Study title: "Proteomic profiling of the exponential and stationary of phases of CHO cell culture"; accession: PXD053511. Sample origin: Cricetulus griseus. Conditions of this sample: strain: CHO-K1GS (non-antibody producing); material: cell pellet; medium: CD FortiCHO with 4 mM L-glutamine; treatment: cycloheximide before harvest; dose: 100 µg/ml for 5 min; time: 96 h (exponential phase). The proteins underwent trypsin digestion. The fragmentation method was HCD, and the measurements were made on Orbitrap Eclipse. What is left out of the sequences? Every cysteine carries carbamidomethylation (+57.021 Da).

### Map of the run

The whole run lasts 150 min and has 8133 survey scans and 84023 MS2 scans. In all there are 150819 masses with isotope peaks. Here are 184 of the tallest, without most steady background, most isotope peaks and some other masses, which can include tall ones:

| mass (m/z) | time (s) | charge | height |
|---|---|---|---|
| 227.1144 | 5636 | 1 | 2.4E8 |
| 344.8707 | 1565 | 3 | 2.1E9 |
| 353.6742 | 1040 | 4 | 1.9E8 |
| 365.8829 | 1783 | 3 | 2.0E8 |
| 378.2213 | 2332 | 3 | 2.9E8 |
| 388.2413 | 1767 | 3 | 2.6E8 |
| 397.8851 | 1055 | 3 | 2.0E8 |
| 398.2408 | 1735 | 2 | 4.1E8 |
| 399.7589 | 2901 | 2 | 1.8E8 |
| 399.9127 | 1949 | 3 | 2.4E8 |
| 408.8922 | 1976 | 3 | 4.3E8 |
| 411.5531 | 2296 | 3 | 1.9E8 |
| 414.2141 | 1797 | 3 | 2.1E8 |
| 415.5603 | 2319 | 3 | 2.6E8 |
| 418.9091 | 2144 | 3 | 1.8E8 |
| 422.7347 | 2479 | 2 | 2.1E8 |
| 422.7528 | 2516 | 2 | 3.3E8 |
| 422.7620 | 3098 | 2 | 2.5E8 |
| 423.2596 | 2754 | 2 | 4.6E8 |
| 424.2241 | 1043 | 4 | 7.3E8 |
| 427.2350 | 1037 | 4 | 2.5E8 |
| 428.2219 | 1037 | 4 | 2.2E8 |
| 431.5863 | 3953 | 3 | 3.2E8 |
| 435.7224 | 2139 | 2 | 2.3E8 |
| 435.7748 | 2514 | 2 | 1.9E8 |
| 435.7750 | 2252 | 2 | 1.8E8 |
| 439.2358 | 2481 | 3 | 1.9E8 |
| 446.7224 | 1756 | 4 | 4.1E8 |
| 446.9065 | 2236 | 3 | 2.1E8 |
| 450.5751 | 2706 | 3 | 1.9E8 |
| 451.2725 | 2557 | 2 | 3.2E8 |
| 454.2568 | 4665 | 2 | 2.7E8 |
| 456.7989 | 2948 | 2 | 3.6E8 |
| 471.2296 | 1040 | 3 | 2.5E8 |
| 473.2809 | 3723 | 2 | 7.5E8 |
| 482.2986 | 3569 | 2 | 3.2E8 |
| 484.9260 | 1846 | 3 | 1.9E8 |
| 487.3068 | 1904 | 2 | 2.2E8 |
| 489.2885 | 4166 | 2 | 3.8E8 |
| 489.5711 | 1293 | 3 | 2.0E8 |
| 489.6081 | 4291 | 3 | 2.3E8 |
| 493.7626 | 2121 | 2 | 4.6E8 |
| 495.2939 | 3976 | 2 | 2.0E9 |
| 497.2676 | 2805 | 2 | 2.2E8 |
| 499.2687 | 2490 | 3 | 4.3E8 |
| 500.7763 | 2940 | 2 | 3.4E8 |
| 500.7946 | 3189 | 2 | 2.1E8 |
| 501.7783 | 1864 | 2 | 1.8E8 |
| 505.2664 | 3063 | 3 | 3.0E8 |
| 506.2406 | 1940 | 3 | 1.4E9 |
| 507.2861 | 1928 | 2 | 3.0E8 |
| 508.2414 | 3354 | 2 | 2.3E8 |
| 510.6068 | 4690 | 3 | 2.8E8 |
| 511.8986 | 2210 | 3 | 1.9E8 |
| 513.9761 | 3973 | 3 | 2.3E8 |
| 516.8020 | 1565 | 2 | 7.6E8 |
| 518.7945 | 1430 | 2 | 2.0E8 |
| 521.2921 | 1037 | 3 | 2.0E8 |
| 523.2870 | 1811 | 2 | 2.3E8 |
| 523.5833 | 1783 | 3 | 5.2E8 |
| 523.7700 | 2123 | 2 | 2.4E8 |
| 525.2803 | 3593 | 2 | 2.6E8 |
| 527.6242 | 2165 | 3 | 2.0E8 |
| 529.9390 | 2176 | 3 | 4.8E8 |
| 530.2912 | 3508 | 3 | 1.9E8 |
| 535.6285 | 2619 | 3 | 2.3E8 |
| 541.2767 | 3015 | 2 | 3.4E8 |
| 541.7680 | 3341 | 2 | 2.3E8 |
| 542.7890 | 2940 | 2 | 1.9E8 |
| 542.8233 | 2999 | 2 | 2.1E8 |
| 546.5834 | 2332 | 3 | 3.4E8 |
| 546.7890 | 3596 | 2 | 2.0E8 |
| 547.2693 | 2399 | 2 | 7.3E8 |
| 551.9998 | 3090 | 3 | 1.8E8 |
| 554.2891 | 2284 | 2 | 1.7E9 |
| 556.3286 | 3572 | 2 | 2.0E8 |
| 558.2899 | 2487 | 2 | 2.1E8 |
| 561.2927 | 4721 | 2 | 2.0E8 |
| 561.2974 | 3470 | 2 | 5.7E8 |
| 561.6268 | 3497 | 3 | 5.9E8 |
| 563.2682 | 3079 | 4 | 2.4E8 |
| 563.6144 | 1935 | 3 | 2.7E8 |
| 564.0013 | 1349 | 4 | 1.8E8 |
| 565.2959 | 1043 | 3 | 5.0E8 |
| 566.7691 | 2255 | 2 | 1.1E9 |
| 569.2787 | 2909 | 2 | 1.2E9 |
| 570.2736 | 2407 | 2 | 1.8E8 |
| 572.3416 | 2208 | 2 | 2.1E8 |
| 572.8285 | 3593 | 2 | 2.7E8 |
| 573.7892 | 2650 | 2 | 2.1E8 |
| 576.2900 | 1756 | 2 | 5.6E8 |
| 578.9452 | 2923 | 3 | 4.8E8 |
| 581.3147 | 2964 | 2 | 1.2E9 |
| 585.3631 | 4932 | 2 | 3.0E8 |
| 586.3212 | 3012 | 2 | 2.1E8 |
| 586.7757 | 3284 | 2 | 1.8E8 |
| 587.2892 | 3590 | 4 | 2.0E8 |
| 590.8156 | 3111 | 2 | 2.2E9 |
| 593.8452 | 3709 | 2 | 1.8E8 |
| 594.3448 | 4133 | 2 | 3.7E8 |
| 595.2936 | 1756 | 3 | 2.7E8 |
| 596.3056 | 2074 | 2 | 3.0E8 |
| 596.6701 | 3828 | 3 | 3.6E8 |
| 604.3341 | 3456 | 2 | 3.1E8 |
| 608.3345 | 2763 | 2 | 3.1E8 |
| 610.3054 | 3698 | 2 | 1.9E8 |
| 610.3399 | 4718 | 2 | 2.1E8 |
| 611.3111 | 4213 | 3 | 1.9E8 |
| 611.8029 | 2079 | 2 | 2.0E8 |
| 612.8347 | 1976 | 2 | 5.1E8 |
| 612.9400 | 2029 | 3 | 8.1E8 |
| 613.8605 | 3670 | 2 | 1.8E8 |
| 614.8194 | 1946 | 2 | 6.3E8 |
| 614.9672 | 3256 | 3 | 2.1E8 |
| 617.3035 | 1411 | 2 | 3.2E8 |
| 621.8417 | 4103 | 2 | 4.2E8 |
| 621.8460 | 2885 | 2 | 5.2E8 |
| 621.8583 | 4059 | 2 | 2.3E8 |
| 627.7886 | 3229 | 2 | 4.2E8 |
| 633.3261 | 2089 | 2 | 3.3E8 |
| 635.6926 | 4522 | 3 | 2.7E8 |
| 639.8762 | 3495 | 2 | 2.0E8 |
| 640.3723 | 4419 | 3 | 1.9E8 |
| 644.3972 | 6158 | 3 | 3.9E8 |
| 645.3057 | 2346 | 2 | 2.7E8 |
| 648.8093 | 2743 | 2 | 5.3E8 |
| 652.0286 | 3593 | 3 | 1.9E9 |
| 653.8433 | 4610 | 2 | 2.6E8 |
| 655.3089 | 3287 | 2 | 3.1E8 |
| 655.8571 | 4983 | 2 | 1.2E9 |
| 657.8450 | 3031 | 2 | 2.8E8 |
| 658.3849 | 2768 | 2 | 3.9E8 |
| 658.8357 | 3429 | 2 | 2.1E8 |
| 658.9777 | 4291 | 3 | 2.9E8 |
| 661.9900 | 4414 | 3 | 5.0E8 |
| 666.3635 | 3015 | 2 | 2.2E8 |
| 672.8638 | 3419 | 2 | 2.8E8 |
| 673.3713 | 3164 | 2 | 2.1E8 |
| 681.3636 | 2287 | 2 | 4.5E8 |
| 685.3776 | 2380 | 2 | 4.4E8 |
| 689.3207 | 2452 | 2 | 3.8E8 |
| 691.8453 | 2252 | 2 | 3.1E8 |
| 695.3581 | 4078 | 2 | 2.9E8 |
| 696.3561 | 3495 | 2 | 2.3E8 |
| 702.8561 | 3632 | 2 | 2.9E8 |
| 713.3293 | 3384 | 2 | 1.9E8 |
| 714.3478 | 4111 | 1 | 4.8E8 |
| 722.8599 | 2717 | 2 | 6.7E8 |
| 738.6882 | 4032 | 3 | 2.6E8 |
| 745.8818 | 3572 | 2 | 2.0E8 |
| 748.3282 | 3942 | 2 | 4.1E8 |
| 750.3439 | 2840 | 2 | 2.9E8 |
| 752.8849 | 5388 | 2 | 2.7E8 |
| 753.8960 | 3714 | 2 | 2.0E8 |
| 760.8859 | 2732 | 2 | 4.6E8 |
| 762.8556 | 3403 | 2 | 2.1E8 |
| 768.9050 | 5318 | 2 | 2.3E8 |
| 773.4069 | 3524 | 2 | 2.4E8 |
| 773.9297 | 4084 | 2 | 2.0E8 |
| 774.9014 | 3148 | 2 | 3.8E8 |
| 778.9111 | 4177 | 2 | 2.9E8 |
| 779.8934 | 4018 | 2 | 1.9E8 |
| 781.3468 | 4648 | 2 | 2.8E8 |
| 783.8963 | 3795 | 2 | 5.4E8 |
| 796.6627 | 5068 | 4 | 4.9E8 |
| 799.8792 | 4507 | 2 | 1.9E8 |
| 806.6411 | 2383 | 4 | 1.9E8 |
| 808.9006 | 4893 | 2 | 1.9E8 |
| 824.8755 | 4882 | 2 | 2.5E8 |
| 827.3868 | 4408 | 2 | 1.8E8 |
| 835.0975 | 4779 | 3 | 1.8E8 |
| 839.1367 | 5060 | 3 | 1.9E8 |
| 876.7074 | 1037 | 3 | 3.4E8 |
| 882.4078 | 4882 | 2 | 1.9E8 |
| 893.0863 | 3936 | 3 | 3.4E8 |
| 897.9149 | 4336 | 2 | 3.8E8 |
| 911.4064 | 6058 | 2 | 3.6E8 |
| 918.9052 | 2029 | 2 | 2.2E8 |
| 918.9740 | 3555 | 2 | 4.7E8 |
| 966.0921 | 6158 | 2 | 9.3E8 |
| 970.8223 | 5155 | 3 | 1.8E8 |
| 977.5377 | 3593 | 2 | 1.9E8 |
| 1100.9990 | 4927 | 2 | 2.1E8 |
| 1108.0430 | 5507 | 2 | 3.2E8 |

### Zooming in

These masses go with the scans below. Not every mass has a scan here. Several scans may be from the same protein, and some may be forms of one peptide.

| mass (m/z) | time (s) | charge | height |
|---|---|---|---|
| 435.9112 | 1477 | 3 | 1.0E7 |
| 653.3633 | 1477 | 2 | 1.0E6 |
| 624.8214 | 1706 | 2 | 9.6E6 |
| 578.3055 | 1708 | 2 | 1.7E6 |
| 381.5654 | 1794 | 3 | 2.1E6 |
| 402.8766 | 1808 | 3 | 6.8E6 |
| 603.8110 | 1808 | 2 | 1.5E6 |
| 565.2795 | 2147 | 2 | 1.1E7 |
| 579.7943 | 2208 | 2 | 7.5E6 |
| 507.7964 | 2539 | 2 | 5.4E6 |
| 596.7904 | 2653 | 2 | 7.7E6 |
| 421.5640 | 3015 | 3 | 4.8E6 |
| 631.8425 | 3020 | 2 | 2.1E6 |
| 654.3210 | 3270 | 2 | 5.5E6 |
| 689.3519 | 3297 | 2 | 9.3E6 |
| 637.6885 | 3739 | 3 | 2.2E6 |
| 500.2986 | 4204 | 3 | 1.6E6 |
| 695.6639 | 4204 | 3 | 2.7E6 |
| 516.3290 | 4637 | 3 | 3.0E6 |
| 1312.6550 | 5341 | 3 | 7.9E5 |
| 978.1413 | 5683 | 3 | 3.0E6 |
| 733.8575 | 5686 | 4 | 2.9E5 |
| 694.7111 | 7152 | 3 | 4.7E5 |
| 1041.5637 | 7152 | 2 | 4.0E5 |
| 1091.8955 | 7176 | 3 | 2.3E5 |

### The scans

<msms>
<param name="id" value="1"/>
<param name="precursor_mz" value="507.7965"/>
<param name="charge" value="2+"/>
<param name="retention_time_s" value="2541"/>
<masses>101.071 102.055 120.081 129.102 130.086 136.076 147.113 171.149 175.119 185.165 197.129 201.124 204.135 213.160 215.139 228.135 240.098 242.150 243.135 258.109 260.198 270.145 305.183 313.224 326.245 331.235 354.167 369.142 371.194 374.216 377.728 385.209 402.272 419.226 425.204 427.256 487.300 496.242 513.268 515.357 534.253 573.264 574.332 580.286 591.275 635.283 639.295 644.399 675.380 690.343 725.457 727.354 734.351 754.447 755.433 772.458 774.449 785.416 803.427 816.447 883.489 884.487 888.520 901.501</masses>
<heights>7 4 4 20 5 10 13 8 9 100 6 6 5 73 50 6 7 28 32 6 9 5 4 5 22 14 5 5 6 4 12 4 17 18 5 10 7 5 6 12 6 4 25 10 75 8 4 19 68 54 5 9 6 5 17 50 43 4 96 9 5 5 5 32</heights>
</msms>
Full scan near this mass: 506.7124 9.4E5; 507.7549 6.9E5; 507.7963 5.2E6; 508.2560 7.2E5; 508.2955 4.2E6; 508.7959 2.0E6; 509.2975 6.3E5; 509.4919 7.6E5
What each peak is:
* 772.458 = y7
* 215.139 = a2
* 243.135 = b2
* 901.501 = y8
* 129.102 = y1-H2O
* 644.399 = y6
* 402.272 = y4
* 755.433 = y7-NH3
* 331.235 = y3
* 147.113 = y1
* 377.728 = y7-H2O++
* 515.357 = y5
* 260.198 = y2
* 101.071 = immonium Q
* 371.194 = b3
* 754.447 = y7-H2O
* 130.086 = y1-NH3
* 884.487 = y8-H2O 13C
* 883.489 = y8-H2O
* 313.224 = y3-H2O
* 354.167 = b3-NH3
* 102.055 = immonium E
* 385.209 = internal ELAA
Candidates, best first:
1) IEQELAAIK, 0.99

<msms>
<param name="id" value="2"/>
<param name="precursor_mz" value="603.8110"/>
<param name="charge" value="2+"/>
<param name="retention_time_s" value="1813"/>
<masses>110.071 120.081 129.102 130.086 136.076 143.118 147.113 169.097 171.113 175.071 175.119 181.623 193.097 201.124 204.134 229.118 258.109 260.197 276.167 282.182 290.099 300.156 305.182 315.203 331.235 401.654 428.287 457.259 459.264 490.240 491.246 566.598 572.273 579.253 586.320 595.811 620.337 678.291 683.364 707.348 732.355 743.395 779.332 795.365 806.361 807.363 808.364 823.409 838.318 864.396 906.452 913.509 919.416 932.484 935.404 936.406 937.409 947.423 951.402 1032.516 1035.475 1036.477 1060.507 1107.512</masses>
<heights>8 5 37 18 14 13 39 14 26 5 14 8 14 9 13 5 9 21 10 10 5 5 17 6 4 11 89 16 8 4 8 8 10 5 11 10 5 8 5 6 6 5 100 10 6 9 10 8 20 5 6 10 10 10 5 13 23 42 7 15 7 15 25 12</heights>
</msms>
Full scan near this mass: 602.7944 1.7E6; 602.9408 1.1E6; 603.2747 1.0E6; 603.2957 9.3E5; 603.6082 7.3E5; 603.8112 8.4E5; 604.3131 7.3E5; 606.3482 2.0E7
What each peak is:
* 779.332 = b7
* 428.287 = y4
* 947.423 = b9
* 147.113 = y1
* 129.102 = y1-H2O
* 1060.507 = b10
* 260.197 = y2
* 130.086 = y1-NH3
* 1032.516 = a10
* 282.182 = internal PAI
* 459.264 = y8++
* 120.081 = immonium F
* 290.099 = b3
* 175.071 = b2
* 331.235 = y3
* 490.240 = internal DAFR
Candidates, best first:
1) SSDAFRDPAIK, 0.99

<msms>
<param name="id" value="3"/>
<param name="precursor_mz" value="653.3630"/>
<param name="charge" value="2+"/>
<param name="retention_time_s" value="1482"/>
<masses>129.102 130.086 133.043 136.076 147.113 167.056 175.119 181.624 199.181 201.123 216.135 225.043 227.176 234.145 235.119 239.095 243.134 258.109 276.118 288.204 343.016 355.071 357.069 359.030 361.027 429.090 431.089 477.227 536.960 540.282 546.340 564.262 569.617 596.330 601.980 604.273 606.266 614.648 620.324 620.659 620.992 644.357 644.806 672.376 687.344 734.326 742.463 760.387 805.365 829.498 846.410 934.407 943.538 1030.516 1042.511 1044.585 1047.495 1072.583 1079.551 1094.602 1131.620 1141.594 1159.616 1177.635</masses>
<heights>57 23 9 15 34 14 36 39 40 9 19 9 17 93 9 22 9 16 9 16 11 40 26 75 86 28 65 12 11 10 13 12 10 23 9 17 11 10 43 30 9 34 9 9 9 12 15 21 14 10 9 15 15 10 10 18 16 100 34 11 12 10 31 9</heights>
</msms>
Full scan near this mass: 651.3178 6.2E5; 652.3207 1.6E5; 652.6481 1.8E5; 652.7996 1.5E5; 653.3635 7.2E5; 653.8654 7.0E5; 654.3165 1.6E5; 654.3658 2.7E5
What each peak is:
* 1072.583 = b10
* 234.145 = y2
* 129.102 = y1-H2O
* 199.181 = a2
* 1079.551 = y10
* 147.113 = y1
* 644.357 = p-H2O++
* 1159.616 = b11
* 130.086 = y1-NH3
* 760.387 = y8
* 216.135 = y2-H2O
* 1044.585 = a10
* 227.176 = b2
* 943.538 = b9
* 742.463 = b6
* 136.076 = immonium Y
* 546.340 = b4
* 477.227 = y5
* 564.262 = y6
* 1131.620 = a11
* 540.282 = y10++
* 1141.594 = b11-H2O
* 829.498 = b7
Candidates, best first:
1) IIYRPVSGGESK, 0.99

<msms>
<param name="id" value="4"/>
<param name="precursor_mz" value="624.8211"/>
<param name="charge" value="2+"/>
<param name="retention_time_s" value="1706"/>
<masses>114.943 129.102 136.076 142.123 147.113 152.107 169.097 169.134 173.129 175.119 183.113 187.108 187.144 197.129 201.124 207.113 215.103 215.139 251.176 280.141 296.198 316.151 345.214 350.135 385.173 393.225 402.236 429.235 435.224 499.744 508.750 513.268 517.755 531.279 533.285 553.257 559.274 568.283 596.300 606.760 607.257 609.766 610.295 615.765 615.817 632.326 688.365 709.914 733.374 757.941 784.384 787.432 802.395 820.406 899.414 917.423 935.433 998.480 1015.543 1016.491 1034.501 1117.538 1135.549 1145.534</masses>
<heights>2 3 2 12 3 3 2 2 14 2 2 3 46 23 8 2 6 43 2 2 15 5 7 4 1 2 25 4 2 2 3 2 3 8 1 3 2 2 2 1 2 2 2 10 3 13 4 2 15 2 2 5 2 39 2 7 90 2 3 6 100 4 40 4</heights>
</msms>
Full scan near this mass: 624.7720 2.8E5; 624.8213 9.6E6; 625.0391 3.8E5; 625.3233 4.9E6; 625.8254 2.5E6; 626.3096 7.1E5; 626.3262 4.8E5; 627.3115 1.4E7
What each peak is:
* 1034.501 = y10
* 935.433 = y9
* 187.144 = a2
* 215.139 = b2
* 1135.549 = y11
* 820.406 = y8
* 402.236 = y4
* 197.129 = b2-H2O
* 296.198 = b3-H2O
* 733.374 = y7
* 173.129 = internal TV-CO
* 632.326 = y6
* 201.124 = internal TV
* 531.279 = y5
* 345.214 = y3
* 917.423 = y9-H2O
* 1016.491 = y10-H2O
* 215.103 = internal VD
* 316.151 = internal TVD
* 429.235 = b4
* 1117.538 = y11-H2O
* 147.113 = y1
* 508.750 = y10-H2O++
* 615.817 = p-H2O++
* 129.102 = y1-H2O
* 517.755 = y10++
* 187.108 = internal VD-CO
* 802.395 = y8-H2O
* 568.283 = y11++
* 513.268 = y5-H2O
* 559.274 = y11-H2O++
* 183.113 = internal TV-H2O
* 385.173 = internal TEGP
Candidates, best first:
1) ITVDSTTEGPTK, 0.99
Another precursor seems to contribute: YADIVTTTTHK, 2+, precursor 625.33. Ions: b3 350.135, y6 688.365, y7 787.432, y9 1015.543

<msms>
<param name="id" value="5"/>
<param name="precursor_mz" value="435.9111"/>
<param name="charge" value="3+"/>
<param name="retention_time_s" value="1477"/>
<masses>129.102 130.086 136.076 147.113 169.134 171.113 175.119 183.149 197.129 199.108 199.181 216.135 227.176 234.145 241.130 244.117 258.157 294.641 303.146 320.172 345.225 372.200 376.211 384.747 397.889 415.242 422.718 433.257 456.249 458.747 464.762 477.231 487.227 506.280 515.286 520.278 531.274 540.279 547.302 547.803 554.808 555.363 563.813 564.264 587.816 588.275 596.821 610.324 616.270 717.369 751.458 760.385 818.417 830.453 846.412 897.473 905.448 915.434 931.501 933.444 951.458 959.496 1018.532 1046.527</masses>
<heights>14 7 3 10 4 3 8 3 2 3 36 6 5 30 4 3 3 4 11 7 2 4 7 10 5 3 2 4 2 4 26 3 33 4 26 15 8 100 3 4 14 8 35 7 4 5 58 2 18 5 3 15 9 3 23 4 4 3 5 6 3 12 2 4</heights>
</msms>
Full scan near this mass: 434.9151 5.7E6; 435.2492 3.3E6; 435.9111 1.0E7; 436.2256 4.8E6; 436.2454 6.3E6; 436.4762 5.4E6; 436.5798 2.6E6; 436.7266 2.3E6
The same neutral mass as scan 3, at another charge and at about the same time. The peaks in common include scan 3's b2, y1, y2, y5, y6, y8 and y10++.
What each peak is:
* 540.279 = y10++
* 596.821 = y11++
* 199.181 = a2
* 234.145 = y2
* 760.385 = y8
* 129.102 = y1-H2O
* 147.113 = y1
* 531.274 = y10-H2O++
* 564.264 = y6
* 320.172 = internal YR
* 130.086 = y1-NH3
* 216.135 = y2-H2O
* 227.176 = b2
* 587.816 = y11-H2O++
* 433.257 = internal IYR
* 169.134 = internal PV-CO
* 458.747 = y9++
* 136.076 = immonium Y
* 477.231 = y5
* 197.129 = internal PV
Candidates, best first:
1) IIYRPVSGGESK, 0.99
Another precursor seems to contribute: TRNDEPTCGRPLGIR, 4+, precursor 436.23. Ions: y1 175.119, b2 258.157, y3 345.225, b3 372.200, b4 487.227, y5 555.363, b5 616.270

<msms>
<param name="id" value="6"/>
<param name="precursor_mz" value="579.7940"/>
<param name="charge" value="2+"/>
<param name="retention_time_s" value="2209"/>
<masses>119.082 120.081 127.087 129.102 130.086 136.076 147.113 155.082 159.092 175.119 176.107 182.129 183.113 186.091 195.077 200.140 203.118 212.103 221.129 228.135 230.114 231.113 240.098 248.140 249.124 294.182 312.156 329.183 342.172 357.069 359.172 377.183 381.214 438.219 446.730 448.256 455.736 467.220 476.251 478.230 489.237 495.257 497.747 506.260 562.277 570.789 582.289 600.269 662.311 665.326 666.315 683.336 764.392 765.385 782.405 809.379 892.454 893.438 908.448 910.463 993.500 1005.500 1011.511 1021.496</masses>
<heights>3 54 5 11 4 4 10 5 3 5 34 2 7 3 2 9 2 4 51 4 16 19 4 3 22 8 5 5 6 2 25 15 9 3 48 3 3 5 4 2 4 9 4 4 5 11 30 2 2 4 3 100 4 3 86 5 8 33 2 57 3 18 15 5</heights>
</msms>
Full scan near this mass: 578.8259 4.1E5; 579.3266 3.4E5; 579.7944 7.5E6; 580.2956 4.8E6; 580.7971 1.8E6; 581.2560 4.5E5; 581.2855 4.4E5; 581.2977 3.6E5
What each peak is:
* 683.336 = y6
* 782.405 = y7
* 910.463 = y8
* 120.081 = immonium F
* 221.129 = a2
* 446.730 = y8-H2O++
* 893.438 = y8-NH3
* 582.289 = y5
* 359.172 = b3-H2O
* 249.124 = b2
* 231.113 = b2-H2O
* 230.114 = internal TQ
* 1011.511 = y9
* 377.183 = b3
* 570.789 = p-H2O++
* 129.102 = y1-H2O
* 147.113 = y1
* 200.140 = internal QV-CO
* 495.257 = y4
* 381.214 = y3
* 892.454 = y8-H2O
* 294.182 = y2
* 342.172 = y6++
* 329.183 = internal TQV
* 228.135 = internal QV
* 130.086 = y1-NH3
* 476.251 = b4
* 497.747 = y9-NH3++
* 764.392 = y7-H2O
* 506.260 = y9++
* 212.103 = internal TQ-H2O
* 665.326 = y6-H2O
* 455.736 = y8++
* 666.315 = y6-NH3
* 448.256 = a4
* 765.385 = y7-NH3
* 993.500 = y9-H2O
* 478.230 = y4-NH3
Candidates, best first:
1) FTQVTSNSFK, 0.99

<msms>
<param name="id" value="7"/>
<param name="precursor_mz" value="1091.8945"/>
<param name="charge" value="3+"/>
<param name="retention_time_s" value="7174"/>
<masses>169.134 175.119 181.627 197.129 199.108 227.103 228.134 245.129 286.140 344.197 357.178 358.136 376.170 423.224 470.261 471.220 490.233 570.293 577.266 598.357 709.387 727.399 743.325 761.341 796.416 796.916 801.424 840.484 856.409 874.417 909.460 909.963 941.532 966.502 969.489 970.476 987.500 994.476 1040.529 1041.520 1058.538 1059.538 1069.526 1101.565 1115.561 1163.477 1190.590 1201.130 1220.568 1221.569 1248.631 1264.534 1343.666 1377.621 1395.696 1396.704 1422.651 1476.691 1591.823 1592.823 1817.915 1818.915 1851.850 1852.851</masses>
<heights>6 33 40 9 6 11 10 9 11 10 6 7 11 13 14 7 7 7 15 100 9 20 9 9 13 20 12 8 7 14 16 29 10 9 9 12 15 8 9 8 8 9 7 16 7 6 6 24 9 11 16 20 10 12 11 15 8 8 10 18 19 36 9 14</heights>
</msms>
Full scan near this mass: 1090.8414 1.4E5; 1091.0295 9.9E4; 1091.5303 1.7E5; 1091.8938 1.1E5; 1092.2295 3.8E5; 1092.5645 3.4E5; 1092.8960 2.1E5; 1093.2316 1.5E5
What each peak is:
* 598.357 = y6
* 1818.915 = y16 13C
* 909.963 = y16++ 13C
* 796.916 = y14++ 13C
* 727.399 = y7
* 1817.915 = y16
* 1592.823 = y14 13C
* 1248.631 = y11
* 909.460 = y16++
* 1101.565 = y10
* 987.500 = b9
* 1396.704 = y12 13C
* 874.417 = b8
* 796.416 = y14++
* 423.224 = internal PEPV
* 970.476 = b9-NH3
* 1395.696 = y12
* 227.103 = internal PE
* 286.140 = internal GVE
* 1591.823 = y14
* 1343.666 = b13
* 941.532 = y9
* 344.197 = internal PVF
* 228.134 = internal AGV
* 1059.538 = b10 13C
* 969.489 = b9-H2O
* 709.387 = y7-H2O
* 197.129 = internal PV
* 1040.529 = b10-H2O
* 743.325 = b7-H2O
* 840.484 = y8
* 1041.520 = b10-NH3
* 1058.538 = b10
* 1115.561 = b11
* 856.409 = b8-H2O
* 570.293 = internal PEPVF
* 199.108 = internal PE-CO
* 357.178 = internal AGVE
* 169.134 = internal PV-CO
Candidates, best first:
1) NSETESLLLAGVEIPEPVFFCTIEPPSVAK, 0.99

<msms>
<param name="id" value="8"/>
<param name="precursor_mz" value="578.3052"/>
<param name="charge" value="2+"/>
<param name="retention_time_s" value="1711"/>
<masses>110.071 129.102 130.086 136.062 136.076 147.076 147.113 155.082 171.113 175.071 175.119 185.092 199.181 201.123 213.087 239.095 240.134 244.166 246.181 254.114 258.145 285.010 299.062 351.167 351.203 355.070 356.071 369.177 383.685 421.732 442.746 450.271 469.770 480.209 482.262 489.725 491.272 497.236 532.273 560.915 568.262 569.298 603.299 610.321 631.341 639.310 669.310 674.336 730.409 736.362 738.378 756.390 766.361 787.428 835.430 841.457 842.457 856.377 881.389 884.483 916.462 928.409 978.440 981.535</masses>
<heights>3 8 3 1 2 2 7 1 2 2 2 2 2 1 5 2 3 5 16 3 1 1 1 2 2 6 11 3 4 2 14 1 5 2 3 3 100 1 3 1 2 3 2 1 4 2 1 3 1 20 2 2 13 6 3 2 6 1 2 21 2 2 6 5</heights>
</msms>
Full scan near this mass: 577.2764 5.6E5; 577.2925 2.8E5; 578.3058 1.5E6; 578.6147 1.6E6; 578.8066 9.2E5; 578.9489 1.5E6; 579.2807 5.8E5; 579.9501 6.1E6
What each peak is:
* 491.272 = y10++
* 884.483 = y9
* 246.181 = y2
* 442.746 = y9++
* 129.102 = y1-H2O
* 147.113 = y1
* 787.428 = y8
* 981.535 = y10
* 631.341 = y6
* 532.273 = y5
* 369.177 = b4
* 569.298 = p-H2O++
* 130.086 = y1-NH3
* 482.262 = y10-H2O++
* 254.114 = b3-H2O
* 185.092 = internal SP
* 351.203 = internal PPGV
* 351.167 = b4-H2O
* 147.076 = a2
* 175.071 = b2
* 730.409 = y7
* 155.082 = internal PG
* 450.271 = internal PPGVV
Candidates, best first:
1) SSPPGVVGNDVK, 0.99

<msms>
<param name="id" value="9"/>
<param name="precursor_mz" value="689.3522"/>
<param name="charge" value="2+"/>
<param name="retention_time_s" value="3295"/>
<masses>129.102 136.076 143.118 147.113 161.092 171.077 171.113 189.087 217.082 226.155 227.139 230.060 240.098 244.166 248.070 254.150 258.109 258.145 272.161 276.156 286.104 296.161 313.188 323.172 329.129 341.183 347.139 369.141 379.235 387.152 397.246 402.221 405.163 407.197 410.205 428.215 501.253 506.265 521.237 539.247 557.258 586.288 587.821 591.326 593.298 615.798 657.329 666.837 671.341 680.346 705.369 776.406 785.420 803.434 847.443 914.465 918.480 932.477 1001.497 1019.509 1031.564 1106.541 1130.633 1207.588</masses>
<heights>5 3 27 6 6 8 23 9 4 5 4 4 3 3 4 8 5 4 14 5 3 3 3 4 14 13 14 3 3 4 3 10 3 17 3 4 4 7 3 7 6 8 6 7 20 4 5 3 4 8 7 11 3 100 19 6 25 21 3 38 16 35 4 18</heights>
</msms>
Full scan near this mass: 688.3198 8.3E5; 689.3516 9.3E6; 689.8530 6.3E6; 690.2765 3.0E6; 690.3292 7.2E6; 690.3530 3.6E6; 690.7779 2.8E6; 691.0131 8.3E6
What each peak is:
* 803.434 = y7
* 1019.509 = y9
* 1106.541 = y10
* 143.118 = a2
* 171.113 = b2
* 932.477 = y8
* 593.298 = y5
* 1207.588 = y11
* 407.197 = y3
* 272.161 = b3
* 341.183 = b4-H2O
* 402.221 = y7++
* 189.087 = internal TS
* 680.346 = p-H2O++
* 171.077 = internal TS-H2O
* 254.150 = b3-H2O
* 506.265 = y4
* 147.113 = y1
* 557.258 = b6-H2O
* 914.465 = y8-H2O
* 161.092 = internal TS-CO
* 129.102 = y1-H2O
* 276.156 = y2
* 657.329 = internal PISVME
* 428.215 = b5-H2O
* 501.253 = y9-H2O++
* 258.145 = y2-H2O
* 217.082 = internal SE
* 397.246 = internal PISV
* 244.166 = a3
* 785.420 = y7-H2O
* 1001.497 = y9-H2O
* 405.163 = internal TSSE
Candidates, best first:
1) GLTSSEPISVMEK, 0.99

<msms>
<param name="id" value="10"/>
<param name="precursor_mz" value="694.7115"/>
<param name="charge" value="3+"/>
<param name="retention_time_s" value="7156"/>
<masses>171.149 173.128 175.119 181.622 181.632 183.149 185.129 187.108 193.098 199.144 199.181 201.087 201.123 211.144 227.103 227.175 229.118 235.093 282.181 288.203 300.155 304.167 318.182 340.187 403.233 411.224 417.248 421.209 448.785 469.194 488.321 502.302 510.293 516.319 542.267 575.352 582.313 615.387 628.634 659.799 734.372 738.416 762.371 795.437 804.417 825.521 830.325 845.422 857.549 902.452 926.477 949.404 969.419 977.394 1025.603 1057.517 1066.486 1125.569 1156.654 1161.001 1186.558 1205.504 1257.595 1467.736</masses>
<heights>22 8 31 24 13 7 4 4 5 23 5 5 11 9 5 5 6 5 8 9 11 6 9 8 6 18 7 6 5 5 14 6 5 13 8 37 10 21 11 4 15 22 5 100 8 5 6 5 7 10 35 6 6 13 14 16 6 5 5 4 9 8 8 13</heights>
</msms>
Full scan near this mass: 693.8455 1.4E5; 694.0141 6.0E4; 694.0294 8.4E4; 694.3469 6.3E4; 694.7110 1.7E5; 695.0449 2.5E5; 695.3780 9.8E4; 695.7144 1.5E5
What each peak is:
* 795.437 = y7
* 575.352 = y5
* 926.477 = y8
* 175.119 = y1
* 199.144 = b2
* 738.416 = y6
* 171.149 = a2
* 615.387 = b6
* 411.224 = internal PLAE
* 1057.517 = y9
* 734.372 = y13++
* 488.321 = y4
* 1025.603 = b10
* 516.319 = b5
* 1467.736 = y13
* 201.123 = internal TV
* 1186.558 = y10
* 288.203 = y2
* 318.182 = internal IGF
* 211.144 = internal PL
* 1257.595 = y11
* 282.181 = internal PLA
* 173.128 = internal TV-CO
* 542.267 = internal PLAEM
* 183.149 = internal PL-CO
* 417.248 = internal VIGF
* 304.167 = internal GFV
* 1156.654 = b11
* 825.521 = b8
* 201.087 = internal AE
* 185.129 = internal LA
Candidates, best first:
1) VVIGFVPLAEMMGYSTVLR, 0.99

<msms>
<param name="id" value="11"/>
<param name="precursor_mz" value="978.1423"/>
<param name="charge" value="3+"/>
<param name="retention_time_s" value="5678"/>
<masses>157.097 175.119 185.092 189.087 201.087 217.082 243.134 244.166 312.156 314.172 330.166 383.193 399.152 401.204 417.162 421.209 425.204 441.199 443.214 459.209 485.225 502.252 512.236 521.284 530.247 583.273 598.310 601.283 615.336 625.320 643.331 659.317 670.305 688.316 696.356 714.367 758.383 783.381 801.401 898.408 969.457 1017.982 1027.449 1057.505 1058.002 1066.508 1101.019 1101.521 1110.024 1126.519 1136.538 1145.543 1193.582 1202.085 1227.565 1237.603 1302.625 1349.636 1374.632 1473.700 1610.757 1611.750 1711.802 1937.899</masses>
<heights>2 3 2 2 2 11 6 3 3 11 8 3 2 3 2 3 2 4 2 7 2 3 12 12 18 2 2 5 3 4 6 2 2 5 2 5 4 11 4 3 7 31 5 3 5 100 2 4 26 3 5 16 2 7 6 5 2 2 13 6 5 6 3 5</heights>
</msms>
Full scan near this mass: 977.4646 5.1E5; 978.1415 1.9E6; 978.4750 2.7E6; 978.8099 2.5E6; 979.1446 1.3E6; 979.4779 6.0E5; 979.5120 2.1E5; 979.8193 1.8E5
What each peak is:
* 1066.508 = y18++
* 1017.982 = y17++
* 1110.024 = y19++
* 530.247 = b5
* 1145.543 = y20++
* 1374.632 = y11
* 521.284 = y4
* 512.236 = b5-H2O
* 314.172 = internal LEA
* 217.082 = b2
* 783.381 = y6
* 330.166 = b3
* 969.457 = y16++
* 459.209 = b4
* 1202.085 = y21++
* 1227.565 = y10
* 643.331 = b6
* 1611.750 = y13 13C
* 243.134 = internal EL
* 1473.700 = y12
* 1937.899 = y16
* 1136.538 = y20-H2O++
* 714.367 = b7
* 1027.449 = y8
* 1058.002 = y18-NH3++
* 1237.603 = y22++
* 1610.757 = y13
* 625.320 = b6-H2O
* 441.199 = b4-H2O
* 1101.521 = y19-NH3++
* 801.401 = b8
* 175.119 = y1
* 615.336 = a6
* 1057.505 = y18-H2O++
* 502.252 = a5
* 898.408 = y7
* 1126.519 = y9
* 312.156 = b3-H2O
* 1711.802 = y14
* 421.209 = internal PPPE
* 1101.019 = y19-H2O++
* 1193.582 = y21-NH3++
* 189.087 = a2
* 659.317 = internal PPPETH
* 696.356 = b7-H2O
* 201.087 = internal EA
* 157.097 = internal SP-CO
* 425.204 = internal PPET
* 443.214 = internal ELEA
* 185.092 = internal SP
Candidates, best first:
1) SELEAIASPPPETHVFTVEDFDAFQR, 0.99

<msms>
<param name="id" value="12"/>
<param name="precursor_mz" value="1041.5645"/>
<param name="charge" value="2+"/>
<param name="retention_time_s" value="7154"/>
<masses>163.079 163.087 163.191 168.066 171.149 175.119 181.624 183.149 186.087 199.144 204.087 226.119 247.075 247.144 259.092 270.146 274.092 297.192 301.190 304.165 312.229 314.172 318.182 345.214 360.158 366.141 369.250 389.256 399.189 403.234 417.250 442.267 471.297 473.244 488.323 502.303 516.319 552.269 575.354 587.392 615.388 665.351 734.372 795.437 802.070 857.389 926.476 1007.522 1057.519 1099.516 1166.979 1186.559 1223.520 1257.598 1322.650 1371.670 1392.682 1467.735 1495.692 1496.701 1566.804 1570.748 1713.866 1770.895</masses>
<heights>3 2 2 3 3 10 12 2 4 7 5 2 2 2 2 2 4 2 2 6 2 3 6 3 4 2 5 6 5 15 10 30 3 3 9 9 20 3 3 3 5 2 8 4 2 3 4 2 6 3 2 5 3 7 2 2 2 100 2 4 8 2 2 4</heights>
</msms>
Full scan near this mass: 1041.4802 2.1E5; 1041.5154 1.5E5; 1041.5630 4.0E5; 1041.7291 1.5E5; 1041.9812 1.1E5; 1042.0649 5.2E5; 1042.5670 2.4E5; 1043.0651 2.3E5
The same neutral mass as scan 10, in a different charge state and at about the same time. Recurring here: scan 10's y5, y7, y8, y9, y10, y11, y13 and y13++.
What each peak is:
* 1467.735 = y13
* 516.319 = b5
* 175.119 = y1
* 417.250 = internal VIGF
* 488.323 = y4
* 1566.804 = y14
* 734.372 = y13++
* 1257.598 = y11
* 199.144 = b2
* 318.182 = internal IGF
* 304.165 = internal GFV
* 1057.519 = y9
* 1186.559 = y10
* 369.250 = b4
* 615.388 = b6
* 795.437 = y7
* 1770.895 = y16
* 926.476 = y8
* 171.149 = a2
* 471.297 = y4-NH3
* 575.354 = y5
* 314.172 = internal LAE
* 587.392 = a6
* 312.229 = b3
* 1713.866 = y15
* 247.144 = internal FV
Candidates, best first:
1) VVIGFVPLAEMMGYSTVLR, 0.99

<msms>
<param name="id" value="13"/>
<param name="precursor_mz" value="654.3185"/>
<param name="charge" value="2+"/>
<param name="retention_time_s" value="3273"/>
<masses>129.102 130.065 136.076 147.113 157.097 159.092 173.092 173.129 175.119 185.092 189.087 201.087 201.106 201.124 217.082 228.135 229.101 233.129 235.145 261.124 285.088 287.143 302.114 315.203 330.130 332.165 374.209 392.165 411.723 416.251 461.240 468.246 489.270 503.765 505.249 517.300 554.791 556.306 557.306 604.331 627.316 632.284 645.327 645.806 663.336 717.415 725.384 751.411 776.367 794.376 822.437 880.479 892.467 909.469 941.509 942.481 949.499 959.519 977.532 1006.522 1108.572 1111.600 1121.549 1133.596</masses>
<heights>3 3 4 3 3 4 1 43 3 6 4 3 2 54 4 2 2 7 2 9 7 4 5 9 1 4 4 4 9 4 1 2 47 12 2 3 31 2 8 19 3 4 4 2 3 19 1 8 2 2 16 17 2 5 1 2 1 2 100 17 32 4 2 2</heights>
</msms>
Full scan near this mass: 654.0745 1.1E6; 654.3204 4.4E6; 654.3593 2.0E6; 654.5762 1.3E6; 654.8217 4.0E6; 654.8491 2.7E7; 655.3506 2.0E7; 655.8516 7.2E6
What each peak is:
* 1006.522 = y10
* 822.437 = y8
* 503.765 = y10++
* 411.723 = y8++
* 909.469 = y9
* 302.114 = b2
* 159.092 = immonium W
* 136.076 = immonium Y
* 147.113 = y1
* 129.102 = y1-H2O
* 1121.549 = y11
* 468.246 = y4
* 645.806 = p-NH3++
* 725.384 = y7
Candidates, best first:
1) WDPSPSAVTGYK, 0.90
Another precursor seems to contribute: TVMPYISTTPAK, 2+, precursor 654.85. Ions: b2 201.124, y3 315.203, b3 332.165, y4 416.251, y5 517.300, y6 604.331, y7 717.415, y8 880.479, y9 977.532, y10 1108.572

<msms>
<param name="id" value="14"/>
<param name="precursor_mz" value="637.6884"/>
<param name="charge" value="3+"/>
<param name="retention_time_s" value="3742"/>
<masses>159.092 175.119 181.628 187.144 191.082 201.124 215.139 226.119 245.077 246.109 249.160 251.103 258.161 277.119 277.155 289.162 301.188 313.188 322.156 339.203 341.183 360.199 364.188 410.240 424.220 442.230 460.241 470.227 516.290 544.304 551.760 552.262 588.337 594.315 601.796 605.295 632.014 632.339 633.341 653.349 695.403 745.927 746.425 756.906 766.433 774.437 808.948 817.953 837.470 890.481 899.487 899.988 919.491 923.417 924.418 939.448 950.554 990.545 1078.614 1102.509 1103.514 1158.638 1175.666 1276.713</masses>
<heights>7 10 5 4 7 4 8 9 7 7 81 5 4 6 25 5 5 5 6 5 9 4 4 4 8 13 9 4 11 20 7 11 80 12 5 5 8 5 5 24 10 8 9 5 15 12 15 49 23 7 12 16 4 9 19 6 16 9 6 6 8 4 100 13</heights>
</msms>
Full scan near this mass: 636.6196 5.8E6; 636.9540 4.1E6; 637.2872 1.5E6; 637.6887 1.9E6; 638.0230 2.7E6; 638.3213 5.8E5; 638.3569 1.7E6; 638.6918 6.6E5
What each peak is:
* 1175.666 = y10
* 249.160 = a2
* 588.337 = y10++
* 817.953 = y15++
* 277.155 = b2
* 653.349 = y5
* 837.470 = y7
* 950.554 = y8
* 899.988 = y16++ 13C
* 808.948 = y15-H2O++
* 766.433 = y6
* 1276.713 = y11
* 774.437 = y14++
* 899.487 = y16++
* 516.290 = y4
* 175.119 = y1
* 695.403 = y12++
* 746.425 = y13++ 13C
* 226.119 = internal PQ
* 215.139 = internal TL
* 632.014 = p-NH3+++
* 745.927 = y13++
* 246.109 = internal SGT
* 890.481 = y16-H2O++
* 1078.614 = y9
* 339.203 = internal PQL
* 313.188 = internal QLA
* 251.103 = internal YS
* 289.162 = y2
* 364.188 = b3
* 187.144 = internal TL-CO
* 410.240 = internal PQLA
* 1158.638 = y10-NH3
Candidates, best first:
1) IYSGTLTPQLAIHNINR, 0.99

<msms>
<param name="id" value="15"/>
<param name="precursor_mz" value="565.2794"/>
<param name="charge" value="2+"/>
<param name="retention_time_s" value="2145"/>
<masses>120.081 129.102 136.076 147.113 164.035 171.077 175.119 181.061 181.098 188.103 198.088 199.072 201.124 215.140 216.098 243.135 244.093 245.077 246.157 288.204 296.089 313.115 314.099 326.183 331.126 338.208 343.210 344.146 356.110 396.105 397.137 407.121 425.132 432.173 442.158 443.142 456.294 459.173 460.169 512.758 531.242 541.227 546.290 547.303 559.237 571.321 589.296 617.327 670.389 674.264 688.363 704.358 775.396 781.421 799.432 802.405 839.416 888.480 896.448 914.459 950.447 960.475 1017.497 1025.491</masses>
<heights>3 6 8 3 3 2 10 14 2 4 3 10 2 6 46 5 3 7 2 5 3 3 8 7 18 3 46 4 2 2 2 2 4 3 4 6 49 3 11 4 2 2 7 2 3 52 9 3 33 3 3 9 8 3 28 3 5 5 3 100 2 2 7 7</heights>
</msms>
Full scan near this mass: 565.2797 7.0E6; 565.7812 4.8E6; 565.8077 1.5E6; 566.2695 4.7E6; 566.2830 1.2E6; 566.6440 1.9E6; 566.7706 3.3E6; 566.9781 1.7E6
What each peak is:
* 914.459 = y8
* 571.321 = y5
* 456.294 = y4
* 216.098 = b2
* 343.210 = y3
* 670.389 = y6
* 799.432 = y7
* 331.126 = b3
* 460.169 = b4
* 199.072 = b2-NH3
* 175.119 = y1
* 314.099 = b3-NH3
* 245.077 = internal DE
* 326.183 = y3-NH3
* 1025.491 = y9-NH3
* 443.142 = b4-NH3
* 512.758 = y9-H2O++
* 344.146 = internal DEV
* 188.103 = a2
* 442.158 = b4-H2O
* 674.264 = b6
* 781.421 = y7-H2O
* 244.093 = internal QD
* 198.088 = b2-H2O
* 459.173 = internal DEVD
* 896.448 = y8-H2O
* 432.173 = a4
* 559.237 = b5
* 313.115 = b3-H2O
* 531.242 = a5
* 246.157 = y2
* 541.227 = b5-H2O
Candidates, best first:
1) SQDEVDIPAR, 0.99

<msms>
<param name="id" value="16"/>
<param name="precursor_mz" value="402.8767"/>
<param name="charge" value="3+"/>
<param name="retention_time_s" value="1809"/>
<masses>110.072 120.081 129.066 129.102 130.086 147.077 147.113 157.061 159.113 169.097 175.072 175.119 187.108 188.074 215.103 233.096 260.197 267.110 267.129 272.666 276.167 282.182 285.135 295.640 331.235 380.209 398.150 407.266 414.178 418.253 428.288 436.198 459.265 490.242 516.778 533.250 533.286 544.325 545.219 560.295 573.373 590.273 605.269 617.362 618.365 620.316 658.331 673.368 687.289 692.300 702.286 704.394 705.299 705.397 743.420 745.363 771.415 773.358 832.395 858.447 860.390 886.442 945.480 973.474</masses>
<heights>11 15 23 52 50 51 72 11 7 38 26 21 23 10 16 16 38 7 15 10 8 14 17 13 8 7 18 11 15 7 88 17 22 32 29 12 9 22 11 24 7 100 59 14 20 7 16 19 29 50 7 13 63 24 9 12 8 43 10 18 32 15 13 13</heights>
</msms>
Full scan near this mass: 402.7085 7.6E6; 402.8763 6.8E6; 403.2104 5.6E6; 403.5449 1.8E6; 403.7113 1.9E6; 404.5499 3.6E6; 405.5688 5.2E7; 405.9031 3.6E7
Same neutral mass as scan 2, at another charge and at about the same time. Recurring here: that scan's b2, y1, y2, y3, y4 and y8++.
What each peak is:
* 428.288 = y4
* 147.113 = y1
* 129.102 = y1-H2O
* 147.077 = a2
* 130.086 = y1-NH3
* 260.197 = y2
* 490.242 = internal DAFR
* 516.778 = y9++
* 175.072 = b2
* 560.295 = y10++
* 459.265 = y8++
* 120.081 = immonium F
* 282.182 = internal PAI
* 157.061 = b2-H2O
* 331.235 = y3
Candidates, best first:
1) SSDAFRDPAIK, 0.99

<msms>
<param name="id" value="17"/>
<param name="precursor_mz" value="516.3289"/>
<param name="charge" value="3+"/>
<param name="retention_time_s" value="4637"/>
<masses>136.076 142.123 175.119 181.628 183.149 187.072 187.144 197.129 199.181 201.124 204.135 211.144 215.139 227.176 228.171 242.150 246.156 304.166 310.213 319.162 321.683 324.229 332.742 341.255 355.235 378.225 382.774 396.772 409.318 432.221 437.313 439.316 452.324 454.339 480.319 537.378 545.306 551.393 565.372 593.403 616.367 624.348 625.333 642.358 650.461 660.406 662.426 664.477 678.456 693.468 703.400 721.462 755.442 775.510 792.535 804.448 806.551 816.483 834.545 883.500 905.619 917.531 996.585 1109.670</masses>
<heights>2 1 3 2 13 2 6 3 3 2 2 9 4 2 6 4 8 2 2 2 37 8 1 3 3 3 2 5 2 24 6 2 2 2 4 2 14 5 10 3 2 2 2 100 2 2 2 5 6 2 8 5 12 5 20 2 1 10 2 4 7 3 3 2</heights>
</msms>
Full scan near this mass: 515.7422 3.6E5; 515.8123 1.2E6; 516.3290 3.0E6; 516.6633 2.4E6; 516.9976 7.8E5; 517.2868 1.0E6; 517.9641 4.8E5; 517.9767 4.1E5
What each peak is:
* 642.358 = y6
* 321.683 = y6++
* 432.221 = y4
* 792.535 = b7
* 545.306 = y5
* 755.442 = y7
* 565.372 = internal PLLLQ
* 211.144 = b2-NH3
* 324.229 = b6-NH3++
* 246.156 = y2
* 905.619 = b8
* 678.456 = internal PLLLQL
* 437.313 = internal PLLL
* 228.171 = b2
* 775.510 = b7-NH3
* 551.393 = b5
* 664.477 = b6
* 396.772 = b7++
* 242.150 = internal LQ
* 883.500 = y8
* 175.119 = y1
* 378.225 = y7++
* 199.181 = internal LL-CO
* 355.235 = internal LLQ
* 996.585 = y9
* 625.333 = y6-NH3
* 660.406 = y12++
* 624.348 = y6-H2O
* 187.072 = internal GE
* 227.176 = internal LL
* 452.324 = internal KPLL
* 1109.670 = y10
* 332.742 = b6++
Candidates, best first:
1) VKPLLLQLPIGEAR, 0.98
Another precursor seems to contribute: LTLSALLDGK, 2+, precursor 515.81. Ions: y2 204.135, b2 215.139, y3 319.162, y6 616.367, y7 703.400, y8 816.483, y9 917.531

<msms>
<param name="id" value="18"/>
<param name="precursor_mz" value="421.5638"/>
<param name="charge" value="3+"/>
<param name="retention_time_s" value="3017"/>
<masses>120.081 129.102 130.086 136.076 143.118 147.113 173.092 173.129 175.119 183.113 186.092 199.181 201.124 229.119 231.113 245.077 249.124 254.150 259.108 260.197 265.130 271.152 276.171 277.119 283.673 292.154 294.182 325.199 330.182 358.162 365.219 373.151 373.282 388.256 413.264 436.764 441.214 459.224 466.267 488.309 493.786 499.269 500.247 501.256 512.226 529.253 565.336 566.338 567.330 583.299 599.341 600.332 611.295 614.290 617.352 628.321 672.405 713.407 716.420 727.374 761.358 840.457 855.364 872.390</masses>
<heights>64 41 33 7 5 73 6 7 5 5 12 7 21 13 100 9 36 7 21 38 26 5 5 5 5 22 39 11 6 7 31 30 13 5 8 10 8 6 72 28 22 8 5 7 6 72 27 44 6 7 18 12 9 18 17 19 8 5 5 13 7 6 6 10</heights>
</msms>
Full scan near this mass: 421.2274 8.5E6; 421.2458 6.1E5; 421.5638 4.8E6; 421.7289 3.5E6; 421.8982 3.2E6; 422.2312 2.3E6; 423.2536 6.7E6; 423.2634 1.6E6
What each peak is:
* 147.113 = y1
* 529.253 = b4-H2O
* 120.081 = immonium F
* 129.102 = y1-H2O
* 260.197 = y2
* 249.124 = a2
* 130.086 = y1-NH3
* 373.151 = b3-H2O
* 488.309 = y4
* 265.130 = b4-H2O++
* 493.786 = y8++
* 201.124 = internal VE-CO
* 259.108 = b2-H2O
* 628.321 = b5-H2O
* 599.341 = y5-H2O
* 617.352 = y5
* 229.119 = internal VE
* 373.282 = y3
* 436.764 = y7++
* 872.390 = b7-H2O
* 245.077 = internal ED
* 358.162 = internal EDI
* 277.119 = b2
* 716.420 = y6
* 500.247 = internal RVED
* 271.152 = internal NR
Candidates, best first:
1) EFNRVEDIIK, 0.99

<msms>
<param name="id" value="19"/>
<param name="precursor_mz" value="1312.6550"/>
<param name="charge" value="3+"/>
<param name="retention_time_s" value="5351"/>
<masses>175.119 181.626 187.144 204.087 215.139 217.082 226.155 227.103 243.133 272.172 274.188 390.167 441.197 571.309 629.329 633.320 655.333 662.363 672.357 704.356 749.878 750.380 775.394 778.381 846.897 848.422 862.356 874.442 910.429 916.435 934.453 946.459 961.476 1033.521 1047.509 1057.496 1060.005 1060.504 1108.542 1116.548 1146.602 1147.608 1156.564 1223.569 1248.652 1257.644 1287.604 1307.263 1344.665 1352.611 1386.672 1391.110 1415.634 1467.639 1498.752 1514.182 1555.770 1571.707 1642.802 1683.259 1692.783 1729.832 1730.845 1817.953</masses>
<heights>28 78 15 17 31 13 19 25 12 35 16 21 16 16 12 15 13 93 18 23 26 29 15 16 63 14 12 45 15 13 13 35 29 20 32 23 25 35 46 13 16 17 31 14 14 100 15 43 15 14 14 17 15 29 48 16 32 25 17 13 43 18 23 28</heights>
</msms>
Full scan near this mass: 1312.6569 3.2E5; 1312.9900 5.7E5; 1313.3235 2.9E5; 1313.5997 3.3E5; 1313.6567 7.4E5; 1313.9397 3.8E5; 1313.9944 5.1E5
What each peak is:
* 1257.644 = y12
* 1498.752 = y15
* 1060.504 = y21++ 13C
* 946.459 = y9
* 1555.770 = y16
* 1047.509 = y10
* 215.139 = b2
* 750.380 = y15++ 13C
* 1817.953 = b16
* 175.119 = y1
* 749.878 = y15++
* 1060.005 = y21++
* 704.356 = y6
* 1730.845 = y33-H2O++
* 390.167 = internal PEY
* 672.357 = b6
* 1729.832 = y18
* 1642.802 = y17
* 571.309 = b5
* 441.197 = b4-NH3
* 274.188 = y2
* 1344.665 = y13
* 633.320 = y5
* 187.144 = a2
* 775.394 = y7
* 655.333 = b6-NH3
* 1116.548 = y22++
* 629.329 = y12++
Candidates, best first:
1) TLENLTPDTKYEISVIPEYSSGPGSPLTGNAATEEVR, 0.99
Another precursor seems to contribute: EISELSHNFVMVNLEDEEEPKDEDFSPDGGYIPR, 3+, precursor 1312.93. Ions: b2 243.133, y2 272.172, y6 662.363, y8 874.442, b8 910.429, y9 961.476, b9 1057.496, y10 1108.542, b10 1156.564, y11 1223.569, b11 1287.604, y12 1352.611, b12 1386.672, y13 1467.639, y15 1692.783

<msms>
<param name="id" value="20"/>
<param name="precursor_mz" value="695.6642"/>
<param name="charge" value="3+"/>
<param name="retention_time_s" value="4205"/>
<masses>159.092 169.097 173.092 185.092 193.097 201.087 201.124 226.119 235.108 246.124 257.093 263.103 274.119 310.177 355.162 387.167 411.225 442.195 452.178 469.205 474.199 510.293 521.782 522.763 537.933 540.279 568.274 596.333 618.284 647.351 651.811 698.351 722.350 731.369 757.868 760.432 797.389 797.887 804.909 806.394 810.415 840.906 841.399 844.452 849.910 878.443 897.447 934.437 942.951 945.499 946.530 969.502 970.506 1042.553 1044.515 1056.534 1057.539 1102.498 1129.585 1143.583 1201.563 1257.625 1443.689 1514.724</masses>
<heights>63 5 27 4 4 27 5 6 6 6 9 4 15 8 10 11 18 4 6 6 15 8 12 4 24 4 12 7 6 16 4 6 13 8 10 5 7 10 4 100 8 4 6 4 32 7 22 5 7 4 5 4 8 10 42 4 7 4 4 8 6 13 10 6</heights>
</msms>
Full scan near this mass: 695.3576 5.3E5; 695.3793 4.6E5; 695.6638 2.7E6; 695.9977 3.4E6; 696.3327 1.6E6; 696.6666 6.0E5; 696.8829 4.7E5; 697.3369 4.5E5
What each peak is:
* 806.394 = y14++
* 159.092 = immonium W
* 1044.515 = y8
* 849.910 = y15++
* 173.092 = a2
* 201.087 = b2
* 897.447 = y7
* 411.225 = y3
* 647.351 = y5
* 274.119 = internal WS
* 474.199 = b4
* 1257.625 = y10
* 722.350 = y12++
* 568.274 = internal PAGENV
* 387.167 = b3
* 1443.689 = y12
* 797.887 = y14-NH3++
* 757.868 = y13++
* 355.162 = internal PAGE
* 510.293 = y4
* 1143.583 = y9
* 310.177 = y2
* 810.415 = y6
* 942.951 = y16++
* 797.389 = y14-H2O++
* 246.124 = internal WS-CO
* 1514.724 = y13
* 226.119 = internal PAG
* 469.205 = internal PAGEN
* 235.108 = internal FS
* 841.399 = y15-NH3++
* 201.124 = internal VT
* 934.437 = y16-NH3++
* 169.097 = internal PA
* 522.763 = y8++
* 185.092 = internal SP
* 840.906 = y15-H2O++
Candidates, best first:
1) AEWSPAGENVFSYHVTYK, 0.99

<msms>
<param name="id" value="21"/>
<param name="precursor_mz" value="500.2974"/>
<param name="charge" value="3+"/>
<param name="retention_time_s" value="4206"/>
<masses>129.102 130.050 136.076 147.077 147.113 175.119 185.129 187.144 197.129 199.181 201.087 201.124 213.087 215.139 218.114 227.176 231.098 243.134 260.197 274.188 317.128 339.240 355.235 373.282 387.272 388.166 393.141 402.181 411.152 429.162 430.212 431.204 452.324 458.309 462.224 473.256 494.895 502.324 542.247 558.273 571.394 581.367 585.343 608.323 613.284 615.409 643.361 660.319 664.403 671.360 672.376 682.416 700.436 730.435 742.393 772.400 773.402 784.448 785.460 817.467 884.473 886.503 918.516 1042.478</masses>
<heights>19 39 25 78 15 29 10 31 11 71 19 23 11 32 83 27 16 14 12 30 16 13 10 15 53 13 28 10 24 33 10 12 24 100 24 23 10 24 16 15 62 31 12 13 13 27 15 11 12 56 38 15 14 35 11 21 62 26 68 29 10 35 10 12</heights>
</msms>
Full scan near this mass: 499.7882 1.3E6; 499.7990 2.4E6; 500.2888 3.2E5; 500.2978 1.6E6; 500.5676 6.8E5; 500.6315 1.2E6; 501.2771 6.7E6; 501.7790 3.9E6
What each peak is:
* 730.435 = y6
* 187.144 = y3++
* 581.367 = b5
* 817.467 = y7
* 615.409 = y5
* 502.324 = y4
* 452.324 = b4
* 129.102 = y1-H2O
* 147.113 = y1
* 682.416 = b6
* 373.282 = y3
* 339.240 = b3
* 664.403 = b6-H2O
* 260.197 = y2
* 884.473 = b8
* 918.516 = y8
Candidates, best first:
1) KPLLETSDLELLK, 0.99

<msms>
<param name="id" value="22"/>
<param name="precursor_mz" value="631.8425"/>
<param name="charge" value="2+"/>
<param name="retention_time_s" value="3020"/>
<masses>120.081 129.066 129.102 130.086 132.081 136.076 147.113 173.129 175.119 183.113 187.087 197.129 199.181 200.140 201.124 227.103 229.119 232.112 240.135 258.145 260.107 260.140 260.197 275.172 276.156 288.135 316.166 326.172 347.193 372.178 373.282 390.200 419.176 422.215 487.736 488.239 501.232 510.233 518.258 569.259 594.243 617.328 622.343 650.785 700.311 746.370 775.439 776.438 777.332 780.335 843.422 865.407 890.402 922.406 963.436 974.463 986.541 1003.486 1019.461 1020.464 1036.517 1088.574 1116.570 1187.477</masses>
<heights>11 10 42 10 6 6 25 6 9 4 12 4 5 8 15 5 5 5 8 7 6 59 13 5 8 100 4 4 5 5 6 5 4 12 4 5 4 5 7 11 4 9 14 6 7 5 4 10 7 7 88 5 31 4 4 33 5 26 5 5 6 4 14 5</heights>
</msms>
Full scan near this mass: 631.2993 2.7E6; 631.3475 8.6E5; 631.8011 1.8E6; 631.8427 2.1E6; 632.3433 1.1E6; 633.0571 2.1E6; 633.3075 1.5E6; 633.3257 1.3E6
The same neutral mass as scan 18, in a different charge state and at about the same time. Shared peaks include that scan's y1, y2 and y3.
What each peak is:
* 129.102 = y1-H2O
* 890.402 = b7
* 1003.486 = b8
* 147.113 = y1
* 1116.570 = b9
* 260.197 = y2
* 120.081 = immonium F
* 130.086 = y1-NH3
* 373.282 = y3
* 1088.574 = a9
Candidates, best first:
1) EFNRVEDIIK, 0.90
Another precursor seems to contribute: TWMPEVQDQK, 2+, precursor 631.30. Ions: y2 275.172, b2 288.135, y3 390.200, b3 419.176, y4 518.258, y5 617.328, y6 746.370, y7 843.422, y8 974.463

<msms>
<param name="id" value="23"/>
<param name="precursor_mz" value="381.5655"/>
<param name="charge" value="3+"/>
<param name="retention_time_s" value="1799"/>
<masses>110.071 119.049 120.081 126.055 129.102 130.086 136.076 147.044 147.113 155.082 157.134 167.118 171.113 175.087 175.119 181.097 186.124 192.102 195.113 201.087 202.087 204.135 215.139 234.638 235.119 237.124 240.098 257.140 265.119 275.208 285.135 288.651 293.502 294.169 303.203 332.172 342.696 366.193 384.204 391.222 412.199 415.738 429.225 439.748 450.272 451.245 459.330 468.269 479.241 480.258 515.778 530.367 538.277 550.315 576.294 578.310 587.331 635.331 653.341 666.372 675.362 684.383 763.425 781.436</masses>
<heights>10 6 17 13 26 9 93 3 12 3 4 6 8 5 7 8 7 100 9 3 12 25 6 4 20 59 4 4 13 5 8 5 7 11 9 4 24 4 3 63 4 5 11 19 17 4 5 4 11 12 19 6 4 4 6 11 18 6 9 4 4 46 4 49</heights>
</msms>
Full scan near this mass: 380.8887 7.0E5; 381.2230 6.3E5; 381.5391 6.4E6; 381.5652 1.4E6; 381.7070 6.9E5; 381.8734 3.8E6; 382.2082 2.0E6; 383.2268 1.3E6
Compared with scan 1, this peptide measures about 128.10 Da heavier. Shared peaks include scan 1's y1. Moved by the same mass: that scan's y3 to 459.330 (y4 here), y4 to 530.367 (y5 here).
What each peak is:
* 129.102 = y1-H2O
* 147.113 = y1
* 130.086 = y1-NH3
* 530.367 = y5
* 215.139 = a2
* 459.330 = y4
* 275.208 = y2
Candidates, best first:
1) IEQELAAIKK, 0.90
Another precursor seems to contribute: YTPPPHFVGK, 3+, precursor 381.54. Ions: y2 204.135, b2 265.119, y3 303.203, y4 450.272, y5 587.331, y6 684.383, y7 781.436

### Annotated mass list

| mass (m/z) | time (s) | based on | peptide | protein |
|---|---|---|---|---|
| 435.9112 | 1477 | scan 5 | IIYRPVSGGESK | Collagen alpha-1(XII) chain (A0A061I412) |
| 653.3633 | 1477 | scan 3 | IIYRPVSGGESK | Collagen alpha-1(XII) chain (A0A061I412) |
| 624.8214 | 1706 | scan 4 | ITVDSTTEGPTK | Collagen alpha-1(XII) chain (A0A061I412) |
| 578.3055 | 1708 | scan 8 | SSPPGVVGNDVK | Gfm2 |
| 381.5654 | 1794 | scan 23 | IEQELAAIKK | Collagen alpha-1(XII) chain (A0A061I412) |
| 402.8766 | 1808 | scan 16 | SSDAFRDPAIK | Collagen alpha-1(XII) chain (A0A061I412) |
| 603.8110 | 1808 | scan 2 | SSDAFRDPAIK | Collagen alpha-1(XII) chain (A0A061I412) |
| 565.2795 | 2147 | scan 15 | SQDEVDIPAR | Collagen alpha-1(XII) chain (A0A061I412) |
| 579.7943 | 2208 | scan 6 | FTQVTSNSFK | Collagen alpha-1(XII) chain (A0A061I412) |
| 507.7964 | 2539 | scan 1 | IEQELAAIK | Collagen alpha-1(XII) chain (A0A061I412) |
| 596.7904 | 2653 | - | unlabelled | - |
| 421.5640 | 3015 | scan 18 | EFNRVEDIIK | Collagen alpha-1(XII) chain (A0A061I412) |
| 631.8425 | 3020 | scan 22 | EFNRVEDIIK | Collagen alpha-1(XII) chain (A0A061I412) |
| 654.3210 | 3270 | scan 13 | WDPSPSAVTGYK | Collagen alpha-1(XII) chain (A0A061I412) |
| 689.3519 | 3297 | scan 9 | GLTSSEPISVMEK | Collagen alpha-1(XII) chain (A0A061I412) |
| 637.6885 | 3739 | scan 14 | IYSGTLTPQLAIHNINR | Gfm2 |
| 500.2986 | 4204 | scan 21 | KPLLETSDLELLK | Gfm2 |
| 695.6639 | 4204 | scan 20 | AEWSPAGENVFSYHVTYK | Collagen alpha-1(XII) chain (A0A061I412) |
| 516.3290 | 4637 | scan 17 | VKPLLLQLPIGEAR | Gfm2 |
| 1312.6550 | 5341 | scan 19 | TLENLTPDTKYEISVIPEYSSGPGSPLTGNAATEEVR | Collagen alpha-1(XII) chain (A0A061I412) |
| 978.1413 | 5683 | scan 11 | SELEAIASPPPETHVFTVEDFDAFQR | Collagen alpha-1(XII) chain (A0A061I412) |
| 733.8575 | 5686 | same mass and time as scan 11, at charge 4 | SELEAIASPPPETHVFTVEDFDAFQR | Collagen alpha-1(XII) chain (A0A061I412) |
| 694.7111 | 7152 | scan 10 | VVIGFVPLAEMMGYSTVLR | Gfm2 |
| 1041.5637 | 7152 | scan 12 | VVIGFVPLAEMMGYSTVLR | Gfm2 |
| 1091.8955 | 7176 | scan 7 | NSETESLLLAGVEIPEPVFFCTIEPPSVAK | Gfm2 |

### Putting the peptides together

- Scans 1, 2, 3, 4, 5, 6, 9, 11, 13, 15, 16, 18, 19, 20, 22 and 23: 13 peptides of Collagen alpha-1(XII) chain (H671_4g11986, A0A061I412). These scans cover residues 57-68, 253-262, 354-365, 409-421, 496-505, 553-563, 582-607, 620-629, 640-667, 755-766 and 778-814 of its 3201 residues.
- Scans 7, 8, 10, 12, 14, 17 and 21: 6 peptides of Ribosome-releasing factor 2, mitochondrial (Gfm2, A0A8C2MXE8). These scans cover residues 46-57, 217-230, 259-271, 388-404, 471-500 and 723-741 of its 779 residues.